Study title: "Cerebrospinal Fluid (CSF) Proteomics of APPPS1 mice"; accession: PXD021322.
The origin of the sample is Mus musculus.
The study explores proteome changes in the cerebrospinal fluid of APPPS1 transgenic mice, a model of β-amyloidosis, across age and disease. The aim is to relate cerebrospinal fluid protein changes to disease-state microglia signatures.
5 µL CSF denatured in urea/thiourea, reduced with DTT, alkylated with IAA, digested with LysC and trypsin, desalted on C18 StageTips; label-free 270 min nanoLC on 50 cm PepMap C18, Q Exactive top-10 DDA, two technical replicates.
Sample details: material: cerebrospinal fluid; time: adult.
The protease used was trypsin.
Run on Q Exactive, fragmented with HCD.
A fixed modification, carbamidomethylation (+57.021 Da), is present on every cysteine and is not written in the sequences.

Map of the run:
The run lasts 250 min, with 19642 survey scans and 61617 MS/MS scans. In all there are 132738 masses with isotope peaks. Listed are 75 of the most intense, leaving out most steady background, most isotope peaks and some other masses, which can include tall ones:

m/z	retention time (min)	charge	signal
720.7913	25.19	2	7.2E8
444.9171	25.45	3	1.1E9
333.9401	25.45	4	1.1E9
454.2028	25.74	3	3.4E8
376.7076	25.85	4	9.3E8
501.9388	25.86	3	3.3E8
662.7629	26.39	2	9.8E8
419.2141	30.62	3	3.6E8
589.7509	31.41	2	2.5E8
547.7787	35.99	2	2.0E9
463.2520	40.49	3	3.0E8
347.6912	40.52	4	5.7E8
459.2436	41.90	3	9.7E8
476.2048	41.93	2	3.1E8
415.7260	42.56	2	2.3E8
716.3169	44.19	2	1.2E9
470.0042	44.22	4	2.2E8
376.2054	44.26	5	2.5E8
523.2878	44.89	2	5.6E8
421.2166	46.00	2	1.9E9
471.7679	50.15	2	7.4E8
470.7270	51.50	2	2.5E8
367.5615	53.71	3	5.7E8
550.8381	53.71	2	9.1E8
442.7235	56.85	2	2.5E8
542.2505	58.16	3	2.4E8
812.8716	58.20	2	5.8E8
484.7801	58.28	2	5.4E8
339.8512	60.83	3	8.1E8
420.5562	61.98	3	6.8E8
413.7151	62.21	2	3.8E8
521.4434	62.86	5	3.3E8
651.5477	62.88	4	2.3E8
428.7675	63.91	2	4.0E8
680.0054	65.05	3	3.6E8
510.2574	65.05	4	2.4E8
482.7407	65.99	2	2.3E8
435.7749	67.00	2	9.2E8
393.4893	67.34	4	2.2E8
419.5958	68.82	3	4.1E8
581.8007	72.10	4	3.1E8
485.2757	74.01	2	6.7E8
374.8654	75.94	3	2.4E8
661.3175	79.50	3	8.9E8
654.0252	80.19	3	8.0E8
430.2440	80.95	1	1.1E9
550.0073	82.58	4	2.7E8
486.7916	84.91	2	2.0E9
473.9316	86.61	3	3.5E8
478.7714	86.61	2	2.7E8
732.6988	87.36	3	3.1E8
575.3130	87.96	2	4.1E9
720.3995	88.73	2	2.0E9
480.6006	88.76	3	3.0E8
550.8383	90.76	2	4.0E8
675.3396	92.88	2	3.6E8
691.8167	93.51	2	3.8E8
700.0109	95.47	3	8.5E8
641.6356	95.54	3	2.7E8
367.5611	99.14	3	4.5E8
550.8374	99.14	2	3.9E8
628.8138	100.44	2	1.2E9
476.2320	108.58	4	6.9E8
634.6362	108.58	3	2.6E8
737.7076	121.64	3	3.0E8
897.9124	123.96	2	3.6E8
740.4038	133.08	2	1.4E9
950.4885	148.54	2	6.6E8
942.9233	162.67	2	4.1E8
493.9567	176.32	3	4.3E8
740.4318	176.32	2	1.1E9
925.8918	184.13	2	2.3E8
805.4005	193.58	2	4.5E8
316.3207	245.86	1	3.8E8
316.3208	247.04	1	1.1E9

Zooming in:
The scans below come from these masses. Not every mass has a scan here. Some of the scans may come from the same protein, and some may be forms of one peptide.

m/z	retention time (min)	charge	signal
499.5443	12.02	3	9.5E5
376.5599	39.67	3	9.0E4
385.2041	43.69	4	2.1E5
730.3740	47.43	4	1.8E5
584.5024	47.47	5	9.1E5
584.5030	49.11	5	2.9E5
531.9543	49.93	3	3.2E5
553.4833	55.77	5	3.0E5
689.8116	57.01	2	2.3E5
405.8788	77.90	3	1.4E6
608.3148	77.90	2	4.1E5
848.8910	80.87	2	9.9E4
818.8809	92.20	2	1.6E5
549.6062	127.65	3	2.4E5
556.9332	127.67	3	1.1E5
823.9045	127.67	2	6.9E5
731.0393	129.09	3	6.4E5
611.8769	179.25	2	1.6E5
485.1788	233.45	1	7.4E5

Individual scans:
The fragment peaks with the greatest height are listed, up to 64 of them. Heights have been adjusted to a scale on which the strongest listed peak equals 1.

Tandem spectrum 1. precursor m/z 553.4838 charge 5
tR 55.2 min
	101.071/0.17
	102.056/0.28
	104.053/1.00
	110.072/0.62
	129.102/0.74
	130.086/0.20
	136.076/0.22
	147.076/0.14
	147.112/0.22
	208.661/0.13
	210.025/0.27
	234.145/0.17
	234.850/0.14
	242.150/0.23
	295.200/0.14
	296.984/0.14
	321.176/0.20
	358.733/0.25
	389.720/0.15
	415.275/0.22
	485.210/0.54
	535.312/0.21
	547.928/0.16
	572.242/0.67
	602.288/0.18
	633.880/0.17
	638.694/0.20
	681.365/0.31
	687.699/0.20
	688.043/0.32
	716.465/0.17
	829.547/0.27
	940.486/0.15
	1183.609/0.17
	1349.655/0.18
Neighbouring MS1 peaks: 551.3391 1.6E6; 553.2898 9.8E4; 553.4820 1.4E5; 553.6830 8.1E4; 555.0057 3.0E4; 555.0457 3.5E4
Interpretation: HRPLIVLPPKDPAHGGASSEMSSNHQ picked at isotope +1
Est. probability: 60%
Next best: -
Source protein: Insulin-like growth factor 2 (Igf2, P09535), if the peptide is right
Labelled peaks: 101.071 imm(Q), 102.056 imm(E), 104.053 imm(M), 110.072 imm(H), 147.076 y1+, 358.733 b6++, 415.275 b7++, 485.210 y4+, 572.242 y5+, 633.880 b11++, 716.465 b6+, 829.547 b7+

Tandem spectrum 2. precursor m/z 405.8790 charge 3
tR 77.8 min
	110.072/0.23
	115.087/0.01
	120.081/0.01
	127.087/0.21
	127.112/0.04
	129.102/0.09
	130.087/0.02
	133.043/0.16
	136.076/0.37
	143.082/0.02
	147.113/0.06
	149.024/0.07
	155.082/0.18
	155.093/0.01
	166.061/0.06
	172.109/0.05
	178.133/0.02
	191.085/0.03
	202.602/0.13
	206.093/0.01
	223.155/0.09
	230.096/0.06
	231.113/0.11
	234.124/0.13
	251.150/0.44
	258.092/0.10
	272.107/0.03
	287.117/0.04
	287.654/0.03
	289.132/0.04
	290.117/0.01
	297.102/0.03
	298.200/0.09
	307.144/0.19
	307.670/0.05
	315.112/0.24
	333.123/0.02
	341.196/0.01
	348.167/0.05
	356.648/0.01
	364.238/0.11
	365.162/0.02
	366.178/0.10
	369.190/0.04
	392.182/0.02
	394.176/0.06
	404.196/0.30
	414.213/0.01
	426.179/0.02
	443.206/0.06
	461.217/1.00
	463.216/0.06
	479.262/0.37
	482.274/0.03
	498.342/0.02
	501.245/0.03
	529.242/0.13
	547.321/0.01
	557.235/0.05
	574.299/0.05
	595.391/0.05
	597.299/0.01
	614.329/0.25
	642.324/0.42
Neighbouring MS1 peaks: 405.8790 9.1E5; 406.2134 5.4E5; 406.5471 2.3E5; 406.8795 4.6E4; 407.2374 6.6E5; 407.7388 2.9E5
Interpretation: LHLDYIGPCK
Est. probability: 99%
Next best: -
Source protein: SPARC (Sparc, P07214)
Labelled peaks: 110.072 imm(H), 127.087 internal GP-CO, 129.102 y1-H2O+, 130.087 y1-NH3+, 133.043 imm(C(cam)), 136.076 imm(Y), 147.113 y1+, 155.082 internal GP, 202.602 y3++, 223.155 a2+, 230.096 internal PC-CO, 231.113 y4++, 251.150 b2+, 258.092 internal PC, 287.654 y5++, 289.132 y2-H2O+, 290.117 y2-NH3+, 307.144 y2+, 315.112 internal GPC, 364.238 b3+, 366.178 internal HLD, 369.190 y6++, 392.182 internal LDY, 404.196 y3+, 443.206 y4-H2O+, 461.217 y4+, 479.262 b4+, 529.242 internal HLDY, 574.299 y5+, 614.329 a5+, 642.324 b5+

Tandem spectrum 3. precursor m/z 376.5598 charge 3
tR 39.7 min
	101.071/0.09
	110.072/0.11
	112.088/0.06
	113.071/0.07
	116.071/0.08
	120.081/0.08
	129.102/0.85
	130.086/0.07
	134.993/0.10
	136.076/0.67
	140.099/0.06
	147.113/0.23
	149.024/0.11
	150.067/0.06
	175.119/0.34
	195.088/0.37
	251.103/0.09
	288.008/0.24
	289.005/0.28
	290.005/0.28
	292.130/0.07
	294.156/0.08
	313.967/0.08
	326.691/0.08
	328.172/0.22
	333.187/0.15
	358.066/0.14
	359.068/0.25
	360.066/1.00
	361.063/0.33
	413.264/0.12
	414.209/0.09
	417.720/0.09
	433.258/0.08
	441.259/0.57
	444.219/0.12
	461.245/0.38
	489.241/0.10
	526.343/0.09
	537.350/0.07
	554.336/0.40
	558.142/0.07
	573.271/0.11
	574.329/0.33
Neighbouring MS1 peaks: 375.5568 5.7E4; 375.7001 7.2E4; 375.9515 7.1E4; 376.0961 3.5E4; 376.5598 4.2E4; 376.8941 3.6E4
Interpretation: RGNLLLQGTR
Est. probability: 99%
Next best: -
Source protein: Chondroitin sulfate proteoglycan 4 (Cspg4, Q8VHY0)
Labelled peaks: 101.071 imm(Q), 112.088 imm(R-NH3), 175.119 y1+, 328.172 b3+, 333.187 y3+, 413.264 a4+, 441.259 b4+, 444.219 y4-NH3+, 461.245 y4+, 526.343 a5+, 554.336 b5+, 574.329 y5+

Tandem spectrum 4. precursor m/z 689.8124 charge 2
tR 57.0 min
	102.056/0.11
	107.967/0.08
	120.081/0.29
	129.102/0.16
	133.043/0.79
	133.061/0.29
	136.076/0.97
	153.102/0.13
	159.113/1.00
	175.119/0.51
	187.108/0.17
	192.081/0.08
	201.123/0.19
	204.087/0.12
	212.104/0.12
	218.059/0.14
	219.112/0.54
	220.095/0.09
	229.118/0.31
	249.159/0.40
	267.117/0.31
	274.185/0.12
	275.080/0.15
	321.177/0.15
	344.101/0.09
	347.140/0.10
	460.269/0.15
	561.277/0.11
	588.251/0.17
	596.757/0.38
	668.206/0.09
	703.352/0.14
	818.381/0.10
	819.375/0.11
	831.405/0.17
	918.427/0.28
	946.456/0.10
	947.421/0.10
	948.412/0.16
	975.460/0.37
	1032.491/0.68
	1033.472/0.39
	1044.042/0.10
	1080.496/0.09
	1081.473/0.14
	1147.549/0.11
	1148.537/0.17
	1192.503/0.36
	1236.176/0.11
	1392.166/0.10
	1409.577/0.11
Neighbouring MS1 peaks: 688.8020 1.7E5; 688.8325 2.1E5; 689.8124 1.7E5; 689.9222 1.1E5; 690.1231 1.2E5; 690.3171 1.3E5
Interpretation: SVCGGSQDQWVR
Est. probability: 99%
Next best: -
Source protein: C-X-C motif chemokine 16 (Cxcl16, Q8BSU2)
Labelled peaks: 133.043 imm(C(cam)), 159.113 a2+, 175.119 y1+, 187.108 b2+, 274.185 y2+, 275.080 internal CGG, 347.140 b3+, 460.269 y3+, 588.251 y10-NH3++, 596.757 y10++, 703.352 y5+, 831.405 y6+, 918.427 y7+, 975.460 y8+, 1032.491 y9+, 1192.503 y10+

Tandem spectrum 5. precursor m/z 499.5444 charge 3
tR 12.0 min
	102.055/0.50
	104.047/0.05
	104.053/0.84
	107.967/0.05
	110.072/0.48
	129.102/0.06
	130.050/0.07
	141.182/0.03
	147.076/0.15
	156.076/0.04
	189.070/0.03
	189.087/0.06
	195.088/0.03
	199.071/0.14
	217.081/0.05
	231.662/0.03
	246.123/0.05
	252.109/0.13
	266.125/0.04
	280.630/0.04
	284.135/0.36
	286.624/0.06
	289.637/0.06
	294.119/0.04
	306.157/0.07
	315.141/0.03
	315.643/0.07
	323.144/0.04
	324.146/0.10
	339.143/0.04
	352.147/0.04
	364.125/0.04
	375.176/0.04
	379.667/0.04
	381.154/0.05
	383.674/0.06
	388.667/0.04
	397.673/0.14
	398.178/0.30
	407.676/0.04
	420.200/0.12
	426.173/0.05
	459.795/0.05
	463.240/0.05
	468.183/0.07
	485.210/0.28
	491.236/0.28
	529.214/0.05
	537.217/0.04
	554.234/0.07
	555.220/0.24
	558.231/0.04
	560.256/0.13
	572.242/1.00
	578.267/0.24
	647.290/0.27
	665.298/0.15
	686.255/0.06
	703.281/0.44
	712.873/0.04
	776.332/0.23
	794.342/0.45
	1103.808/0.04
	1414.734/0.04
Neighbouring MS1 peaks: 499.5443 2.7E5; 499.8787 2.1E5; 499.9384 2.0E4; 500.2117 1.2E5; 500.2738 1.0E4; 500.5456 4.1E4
Interpretation: PAHGGASSEMSSNHQ
Est. probability: 99%
Next best: -
Source protein: Insulin-like growth factor 2 (Igf2, P09535)
Labelled peaks: 102.055 imm(E), 104.053 imm(M), 110.072 imm(H), 130.050 y1-NH3+, 147.076 y1+, 189.087 internal SE-CO, 195.088 internal HG, 199.071 internal SE-H2O, 217.081 internal SE, 246.123 b6++, 252.109 internal NH, 266.125 y2-H2O+, 280.630 b7-H2O++, 284.135 y2+, 286.624 y5++, 289.637 b7++, 306.157 b3+, 323.144 internal AHGG, 324.146 b8-H2O++, 339.143 internal SNH, 352.147 y6++, 381.154 y3-NH3+, 388.667 b9-H2O++, 397.673 b9++, 398.178 y3+, 420.200 b5+, 426.173 internal SSNH, 463.240 a6+, 468.183 y4-NH3+, 485.210 y4+, 491.236 b6+, 554.234 y5-H2O+, 555.220 y5-NH3+, 560.256 b7-H2O+, 572.242 y5+, 578.267 b7+, 647.290 b8-H2O+, 665.298 b8+, 686.255 y6-NH3+, 703.281 y6+, 776.332 b9-H2O+, 794.342 b9+

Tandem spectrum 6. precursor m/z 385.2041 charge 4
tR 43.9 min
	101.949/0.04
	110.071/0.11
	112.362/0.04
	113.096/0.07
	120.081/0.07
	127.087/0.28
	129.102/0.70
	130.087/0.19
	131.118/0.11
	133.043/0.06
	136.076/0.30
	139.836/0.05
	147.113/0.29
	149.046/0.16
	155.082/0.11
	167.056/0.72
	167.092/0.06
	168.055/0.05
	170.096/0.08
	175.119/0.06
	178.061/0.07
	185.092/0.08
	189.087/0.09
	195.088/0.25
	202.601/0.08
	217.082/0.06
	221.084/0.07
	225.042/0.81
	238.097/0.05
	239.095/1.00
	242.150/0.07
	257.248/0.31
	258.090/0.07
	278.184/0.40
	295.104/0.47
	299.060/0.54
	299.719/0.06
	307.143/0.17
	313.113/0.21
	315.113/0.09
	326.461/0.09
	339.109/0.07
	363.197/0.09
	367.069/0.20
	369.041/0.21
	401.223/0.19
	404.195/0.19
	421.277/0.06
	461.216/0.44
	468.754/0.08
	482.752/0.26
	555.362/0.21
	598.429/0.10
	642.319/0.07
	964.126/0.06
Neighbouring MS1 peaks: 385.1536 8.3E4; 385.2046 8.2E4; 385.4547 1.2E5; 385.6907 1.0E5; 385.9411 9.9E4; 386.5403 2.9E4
Compared with scan 2, the neutral mass is about 322.17 Da heavier. Recurring here: that scan's y1+, y2+, y3+, y3++ and y4+.
Interpretation: GHKLHLDYIGPCK
Est. probability: 99%
Next best: -
Source protein: SPARC (Sparc, P07214)
Labelled peaks: 110.071 imm(H), 129.102 y1-H2O+, 130.087 y1-NH3+, 133.043 imm(C(cam)), 136.076 imm(Y), 147.113 y1+, 167.092 a2+, 195.088 b2+, 202.601 y3++, 307.143 y2+, 315.113 internal GPC, 401.223 b7++, 404.195 y3+, 461.216 y4+, 482.752 b8++

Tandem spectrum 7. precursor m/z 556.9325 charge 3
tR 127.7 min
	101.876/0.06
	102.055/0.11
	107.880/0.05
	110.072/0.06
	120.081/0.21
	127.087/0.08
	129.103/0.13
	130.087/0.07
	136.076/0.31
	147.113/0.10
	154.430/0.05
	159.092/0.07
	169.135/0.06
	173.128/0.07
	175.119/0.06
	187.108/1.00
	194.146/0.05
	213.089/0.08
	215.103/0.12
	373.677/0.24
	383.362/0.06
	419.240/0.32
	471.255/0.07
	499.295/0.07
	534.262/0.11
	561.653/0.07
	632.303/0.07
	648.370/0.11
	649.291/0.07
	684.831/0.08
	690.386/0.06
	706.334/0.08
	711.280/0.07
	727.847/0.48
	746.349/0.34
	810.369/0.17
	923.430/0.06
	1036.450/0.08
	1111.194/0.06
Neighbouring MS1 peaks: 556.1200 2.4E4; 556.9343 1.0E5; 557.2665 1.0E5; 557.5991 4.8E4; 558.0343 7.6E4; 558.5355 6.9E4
Interpretation: unidentified

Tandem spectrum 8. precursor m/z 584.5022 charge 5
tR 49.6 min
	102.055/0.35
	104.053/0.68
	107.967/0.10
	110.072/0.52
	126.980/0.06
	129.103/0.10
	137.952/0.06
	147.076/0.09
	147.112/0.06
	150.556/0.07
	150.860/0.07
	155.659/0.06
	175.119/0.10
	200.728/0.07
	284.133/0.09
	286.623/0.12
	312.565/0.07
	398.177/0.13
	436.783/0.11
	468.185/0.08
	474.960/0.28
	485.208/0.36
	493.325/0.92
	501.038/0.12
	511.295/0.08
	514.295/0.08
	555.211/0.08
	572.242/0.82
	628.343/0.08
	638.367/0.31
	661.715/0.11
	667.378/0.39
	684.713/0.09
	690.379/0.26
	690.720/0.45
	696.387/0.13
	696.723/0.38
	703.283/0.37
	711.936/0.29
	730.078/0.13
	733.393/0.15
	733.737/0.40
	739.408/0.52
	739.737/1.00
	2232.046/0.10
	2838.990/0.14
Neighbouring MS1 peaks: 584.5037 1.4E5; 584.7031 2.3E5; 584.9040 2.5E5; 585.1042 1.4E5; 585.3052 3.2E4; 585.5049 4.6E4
Against scan 5, this peptide measures about 1421.86 Da heavier. The peaks in common include that scan's y1+, y2+, y3+, y4+, y5+, y5++ and y6+.
Interpretation: RHRPLIVLPPKDPAHGGASSEMSSNHQ
Est. probability: 90%
Next best: -
Source protein: Insulin-like growth factor 2 (Igf2, P09535)
Labelled peaks: 102.055 imm(E), 104.053 imm(M), 110.072 imm(H), 147.076 y1+, 284.133 y2+, 286.623 y5++, 398.177 y3+, 436.783 b7++, 468.185 y4-NH3+, 474.960 b12+++, 485.208 y4+, 493.325 b8++, 555.211 y5-NH3+, 572.242 y5+, 638.367 b18+++, 667.378 b19+++, 696.387 b20+++, 703.283 y6+, 711.936 b12++, 739.408 b21+++, 739.737 b21+++ isotope

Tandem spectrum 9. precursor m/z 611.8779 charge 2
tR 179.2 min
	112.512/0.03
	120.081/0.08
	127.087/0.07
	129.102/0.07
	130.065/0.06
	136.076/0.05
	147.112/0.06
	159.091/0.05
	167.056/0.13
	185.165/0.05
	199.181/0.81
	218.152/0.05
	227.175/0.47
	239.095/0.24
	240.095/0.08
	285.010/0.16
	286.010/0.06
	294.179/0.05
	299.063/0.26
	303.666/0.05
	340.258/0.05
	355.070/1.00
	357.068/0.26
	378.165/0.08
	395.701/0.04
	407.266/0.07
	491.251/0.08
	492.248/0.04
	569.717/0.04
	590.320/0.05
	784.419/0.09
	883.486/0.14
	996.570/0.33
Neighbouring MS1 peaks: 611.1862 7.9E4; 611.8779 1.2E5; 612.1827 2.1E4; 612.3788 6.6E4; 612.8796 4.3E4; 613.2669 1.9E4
Interpretation: LILVDYVLFK
Est. probability: 99%
Next best: -
Source protein: Protein Z-dependent protease inhibitor (Serpina10, Q8R121)
Labelled peaks: 120.081 imm(F), 129.102 y1-H2O+, 136.076 imm(Y), 147.112 y1+, 199.181 a2+, 227.175 b2+, 294.179 y2+, 340.258 b3+, 378.165 internal VDY, 407.266 y3+, 491.251 internal LVDY, 784.419 y6+, 883.486 y7+, 996.570 y8+

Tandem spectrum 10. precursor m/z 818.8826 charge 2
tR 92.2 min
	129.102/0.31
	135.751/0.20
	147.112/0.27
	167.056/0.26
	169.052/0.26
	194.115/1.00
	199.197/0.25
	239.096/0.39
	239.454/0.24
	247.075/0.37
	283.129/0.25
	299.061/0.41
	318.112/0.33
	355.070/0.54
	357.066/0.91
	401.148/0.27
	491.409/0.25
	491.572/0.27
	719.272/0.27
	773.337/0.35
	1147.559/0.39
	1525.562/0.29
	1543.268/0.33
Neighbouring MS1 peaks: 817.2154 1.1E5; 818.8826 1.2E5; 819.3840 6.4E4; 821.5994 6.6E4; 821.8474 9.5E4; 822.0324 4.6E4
Interpretation: MDATANDVPSPYEVK
Est. probability: 90%
Next best: -
Source protein: Protein disulfide-isomerase A3 (Pdia3, P27773)
Labelled peaks: 129.102 y1-H2O+, 147.112 y1+, 247.075 b2+, 318.112 b3+, 401.148 b4-H2O+, 719.272 b7+, 1147.559 y10+

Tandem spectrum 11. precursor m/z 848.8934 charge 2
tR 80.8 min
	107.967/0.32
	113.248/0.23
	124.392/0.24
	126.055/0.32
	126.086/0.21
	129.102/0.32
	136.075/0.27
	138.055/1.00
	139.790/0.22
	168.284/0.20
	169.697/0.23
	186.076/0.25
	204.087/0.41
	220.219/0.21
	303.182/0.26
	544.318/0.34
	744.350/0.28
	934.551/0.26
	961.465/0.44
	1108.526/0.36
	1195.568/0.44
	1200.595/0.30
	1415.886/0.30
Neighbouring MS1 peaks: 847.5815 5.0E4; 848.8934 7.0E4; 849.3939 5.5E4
Interpretation: LSDGESFSQSDLQAGR
Est. probability: 90%
Next best: -
Source protein: Chondroitin sulfate proteoglycan 4 (Cspg4, Q8VHY0)
Labelled peaks: 544.318 y5+, 961.465 y9+, 1108.526 y10+, 1195.568 y11+

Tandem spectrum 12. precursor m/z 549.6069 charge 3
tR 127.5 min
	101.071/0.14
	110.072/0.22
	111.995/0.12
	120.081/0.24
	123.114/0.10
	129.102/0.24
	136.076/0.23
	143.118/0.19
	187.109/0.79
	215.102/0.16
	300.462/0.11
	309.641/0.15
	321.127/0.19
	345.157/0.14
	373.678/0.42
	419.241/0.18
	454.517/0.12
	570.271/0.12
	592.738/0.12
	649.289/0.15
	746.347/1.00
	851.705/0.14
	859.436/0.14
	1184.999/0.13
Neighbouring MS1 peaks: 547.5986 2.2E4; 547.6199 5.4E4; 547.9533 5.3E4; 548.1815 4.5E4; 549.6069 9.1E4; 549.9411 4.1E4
Interpretation: DVSTSQAVLPDDFPR
Est. probability: 90%
Next best: -
Source protein: Insulin-like growth factor 2 (Igf2, P09535)
Labelled peaks: 101.071 imm(Q), 120.081 imm(F), 187.109 a2+, 215.102 b2+, 373.678 y6++, 419.241 y3+, 649.289 y5+, 746.347 y6+, 859.436 y7+

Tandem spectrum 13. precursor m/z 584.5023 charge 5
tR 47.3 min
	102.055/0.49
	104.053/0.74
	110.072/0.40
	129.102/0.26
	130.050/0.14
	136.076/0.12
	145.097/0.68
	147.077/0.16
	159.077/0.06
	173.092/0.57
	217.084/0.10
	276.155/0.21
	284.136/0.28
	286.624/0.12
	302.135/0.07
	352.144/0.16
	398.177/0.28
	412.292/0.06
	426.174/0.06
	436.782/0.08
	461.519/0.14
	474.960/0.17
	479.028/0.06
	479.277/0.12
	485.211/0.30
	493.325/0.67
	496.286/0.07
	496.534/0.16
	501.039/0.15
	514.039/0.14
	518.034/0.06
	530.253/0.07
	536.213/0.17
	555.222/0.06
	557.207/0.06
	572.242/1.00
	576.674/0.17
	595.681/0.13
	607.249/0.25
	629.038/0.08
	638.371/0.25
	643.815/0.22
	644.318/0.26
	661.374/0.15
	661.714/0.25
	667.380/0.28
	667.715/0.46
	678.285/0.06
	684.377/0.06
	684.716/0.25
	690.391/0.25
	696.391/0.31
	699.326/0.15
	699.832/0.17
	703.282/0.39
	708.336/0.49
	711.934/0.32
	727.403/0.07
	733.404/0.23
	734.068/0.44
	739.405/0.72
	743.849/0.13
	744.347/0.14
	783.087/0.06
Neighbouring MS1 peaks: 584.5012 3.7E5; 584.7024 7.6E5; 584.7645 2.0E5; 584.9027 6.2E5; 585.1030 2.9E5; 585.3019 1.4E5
Same precursor as scan 8, but 2 min earlier. Shared peaks include that scan's b21+++, y1+, y2+, y3+, y4+, y5+, y5++ and y6+.
Interpretation: RHRPLIVLPPKDPAHGGASSEMSSNHQ
Est. probability: 99%
Next best: -
Source protein: Insulin-like growth factor 2 (Igf2, P09535)
Labelled peaks: 102.055 imm(E), 104.053 imm(M), 110.072 imm(H), 130.050 y1-NH3+, 147.077 y1+, 159.077 internal AS, 217.084 internal SE, 276.155 b2-H2O+, 284.136 y2+, 286.624 y5++, 352.144 y6++, 398.177 y3+, 426.174 internal SSNH, 436.782 b7++, 474.960 b12+++, 485.211 y4+, 493.325 b8++, 572.242 y5+, 576.674 b15+++, 595.681 b16+++, 638.371 b18+++, 667.380 b19+++, 667.715 b19+++ isotope, 696.391 b20+++, 703.282 y6+, 711.934 b12++, 739.405 b21+++, 783.087 b22+++

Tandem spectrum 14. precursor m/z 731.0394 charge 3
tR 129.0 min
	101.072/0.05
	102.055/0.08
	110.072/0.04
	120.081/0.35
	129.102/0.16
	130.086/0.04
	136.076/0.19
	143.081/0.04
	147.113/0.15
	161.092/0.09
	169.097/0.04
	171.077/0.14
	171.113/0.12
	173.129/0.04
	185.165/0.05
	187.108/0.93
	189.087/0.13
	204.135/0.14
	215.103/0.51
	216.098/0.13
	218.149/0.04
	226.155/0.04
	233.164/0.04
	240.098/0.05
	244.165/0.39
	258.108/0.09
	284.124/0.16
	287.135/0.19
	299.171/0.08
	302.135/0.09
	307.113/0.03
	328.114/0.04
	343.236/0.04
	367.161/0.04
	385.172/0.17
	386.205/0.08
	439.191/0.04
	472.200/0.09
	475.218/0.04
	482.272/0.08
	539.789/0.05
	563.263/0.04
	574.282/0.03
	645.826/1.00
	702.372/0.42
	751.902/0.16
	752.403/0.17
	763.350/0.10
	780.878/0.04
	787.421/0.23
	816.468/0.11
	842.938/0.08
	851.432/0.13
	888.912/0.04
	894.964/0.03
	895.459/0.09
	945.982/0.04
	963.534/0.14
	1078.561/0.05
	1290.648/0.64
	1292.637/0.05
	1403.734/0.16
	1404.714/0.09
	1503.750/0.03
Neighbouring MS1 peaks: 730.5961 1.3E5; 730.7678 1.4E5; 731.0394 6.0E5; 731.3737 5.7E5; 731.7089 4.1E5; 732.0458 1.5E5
Relative to scan 12, the neutral mass is about 544.30 Da heavier. The peaks in common include that scan's b2+. Moved by the same mass, divided by the ion's charge: that scan's y3+ to 963.534 (y8+ here), y6+ to 1290.648 (y11+ here), y6++ to 645.826 (y11++ here), y7+ to 1403.734 (y12+ here).
Interpretation: DVSTSQAVLPDDFPRYPVGK
Est. probability: 99%
Next best: -
Source protein: Insulin-like growth factor 2 (Igf2, P09535)
Labelled peaks: 101.072 imm(Q), 120.081 imm(F), 129.102 y1-H2O+, 130.086 y1-NH3+, 136.076 imm(Y), 147.113 y1+, 161.092 internal ST-CO, 171.077 internal ST-H2O, 171.113 internal AV, 187.108 a2+, 189.087 internal ST, 204.135 y2+, 215.103 b2+, 216.098 internal SQ, 284.124 b3-H2O+, 287.135 internal SQA, 299.171 internal QAV, 302.135 b3+, 328.114 internal PDD, 385.172 b4-H2O+, 386.205 internal SQAV, 472.200 b5-H2O+, 482.272 y8++, 539.789 y9++, 645.826 y11++, 702.372 y12++, 751.902 y13++, 752.403 y13++ isotope, 787.421 y14++, 816.468 y7+, 842.938 y15-NH3++, 894.964 y16++, 963.534 y8+, 1078.561 y9+, 1290.648 y11+, 1403.734 y12+

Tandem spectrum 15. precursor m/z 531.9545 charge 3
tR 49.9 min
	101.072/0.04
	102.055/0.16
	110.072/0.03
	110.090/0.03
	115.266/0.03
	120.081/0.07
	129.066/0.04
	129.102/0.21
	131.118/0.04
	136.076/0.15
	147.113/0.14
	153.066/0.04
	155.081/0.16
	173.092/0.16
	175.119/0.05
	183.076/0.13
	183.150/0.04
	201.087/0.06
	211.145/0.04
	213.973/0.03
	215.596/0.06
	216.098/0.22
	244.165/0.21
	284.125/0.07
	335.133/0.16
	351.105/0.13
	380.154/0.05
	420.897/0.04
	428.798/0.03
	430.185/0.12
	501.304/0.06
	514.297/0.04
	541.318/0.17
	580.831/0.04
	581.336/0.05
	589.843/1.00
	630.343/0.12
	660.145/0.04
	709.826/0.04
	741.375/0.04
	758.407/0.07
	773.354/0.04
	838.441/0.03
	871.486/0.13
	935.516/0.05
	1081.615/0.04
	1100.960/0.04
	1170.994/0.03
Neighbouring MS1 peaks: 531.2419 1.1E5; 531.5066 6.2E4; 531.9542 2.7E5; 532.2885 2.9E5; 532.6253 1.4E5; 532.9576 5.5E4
Interpretation: EATNPPIIQEEKPK
Est. probability: 99%
Next best: -
Source protein: Protein disulfide-isomerase A3 (Pdia3, P27773)
Labelled peaks: 101.072 imm(Q), 102.055 a1+, 129.102 y1-H2O+, 147.113 y1+, 173.092 a2+, 183.076 b2-H2O+, 183.150 internal PI-CO, 201.087 b2+, 211.145 internal PI, 216.098 internal TN, 244.165 y2+, 284.125 b3-H2O+, 501.304 y4+, 541.318 y9++, 580.831 y10-H2O++, 581.336 y10-NH3++, 589.843 y10++, 630.343 y5+, 741.375 y6-NH3+, 758.407 y6+, 871.486 y7+, 1081.615 y9+

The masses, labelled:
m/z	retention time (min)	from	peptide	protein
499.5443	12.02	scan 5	PAHGGASSEMSSNHQ	Igf2
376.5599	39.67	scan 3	RGNLLLQGTR	Cspg4
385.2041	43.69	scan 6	GHKLHLDYIGPCK	Sparc
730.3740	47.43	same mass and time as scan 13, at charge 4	RHRPLIVLPPKDPAHGGASSEMSSNHQ	Igf2
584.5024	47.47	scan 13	RHRPLIVLPPKDPAHGGASSEMSSNHQ	Igf2
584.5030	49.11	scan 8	RHRPLIVLPPKDPAHGGASSEMSSNHQ	Igf2
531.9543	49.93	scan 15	EATNPPIIQEEKPK	Pdia3
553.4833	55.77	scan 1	HRPLIVLPPKDPAHGGASSEMSSNHQ picked at isotope +1 (uncertain)	Igf2, if the peptide is right
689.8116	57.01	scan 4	SVCGGSQDQWVR	Cxcl16
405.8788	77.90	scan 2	LHLDYIGPCK	Sparc
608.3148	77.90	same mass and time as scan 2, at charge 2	LHLDYIGPCK	Sparc
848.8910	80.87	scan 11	LSDGESFSQSDLQAGR	Cspg4
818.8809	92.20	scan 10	MDATANDVPSPYEVK	Pdia3
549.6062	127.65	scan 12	DVSTSQAVLPDDFPR	Igf2
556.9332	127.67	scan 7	no label	-
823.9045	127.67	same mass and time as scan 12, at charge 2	DVSTSQAVLPDDFPR	Igf2
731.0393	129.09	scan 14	DVSTSQAVLPDDFPRYPVGK	Igf2
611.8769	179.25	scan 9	LILVDYVLFK	Serpina10
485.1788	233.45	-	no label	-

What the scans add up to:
- Scans 2 and 6: 2 peptides of SPARC (Sparc, P07214). These scans cover residues 137-149 of its 302 residues.
- Scans 3 and 11: 2 peptides of Chondroitin sulfate proteoglycan 4 (Cspg4, Q8VHY0). These scans cover residues 836-861 of its 2327 residues.
- Scans 5, 8, 12, 13 and 14: 4 peptides of Insulin-like growth factor 2 (Igf2, P09535). These scans cover residues 93-112 and 154-180 of its 180 residues. Scan 1 may belong here too.
- Scans 10 and 15: 2 peptides of Protein disulfide-isomerase A3 (Pdia3, P27773). These scans cover residues 434-448 and 483-496 of its 505 residues.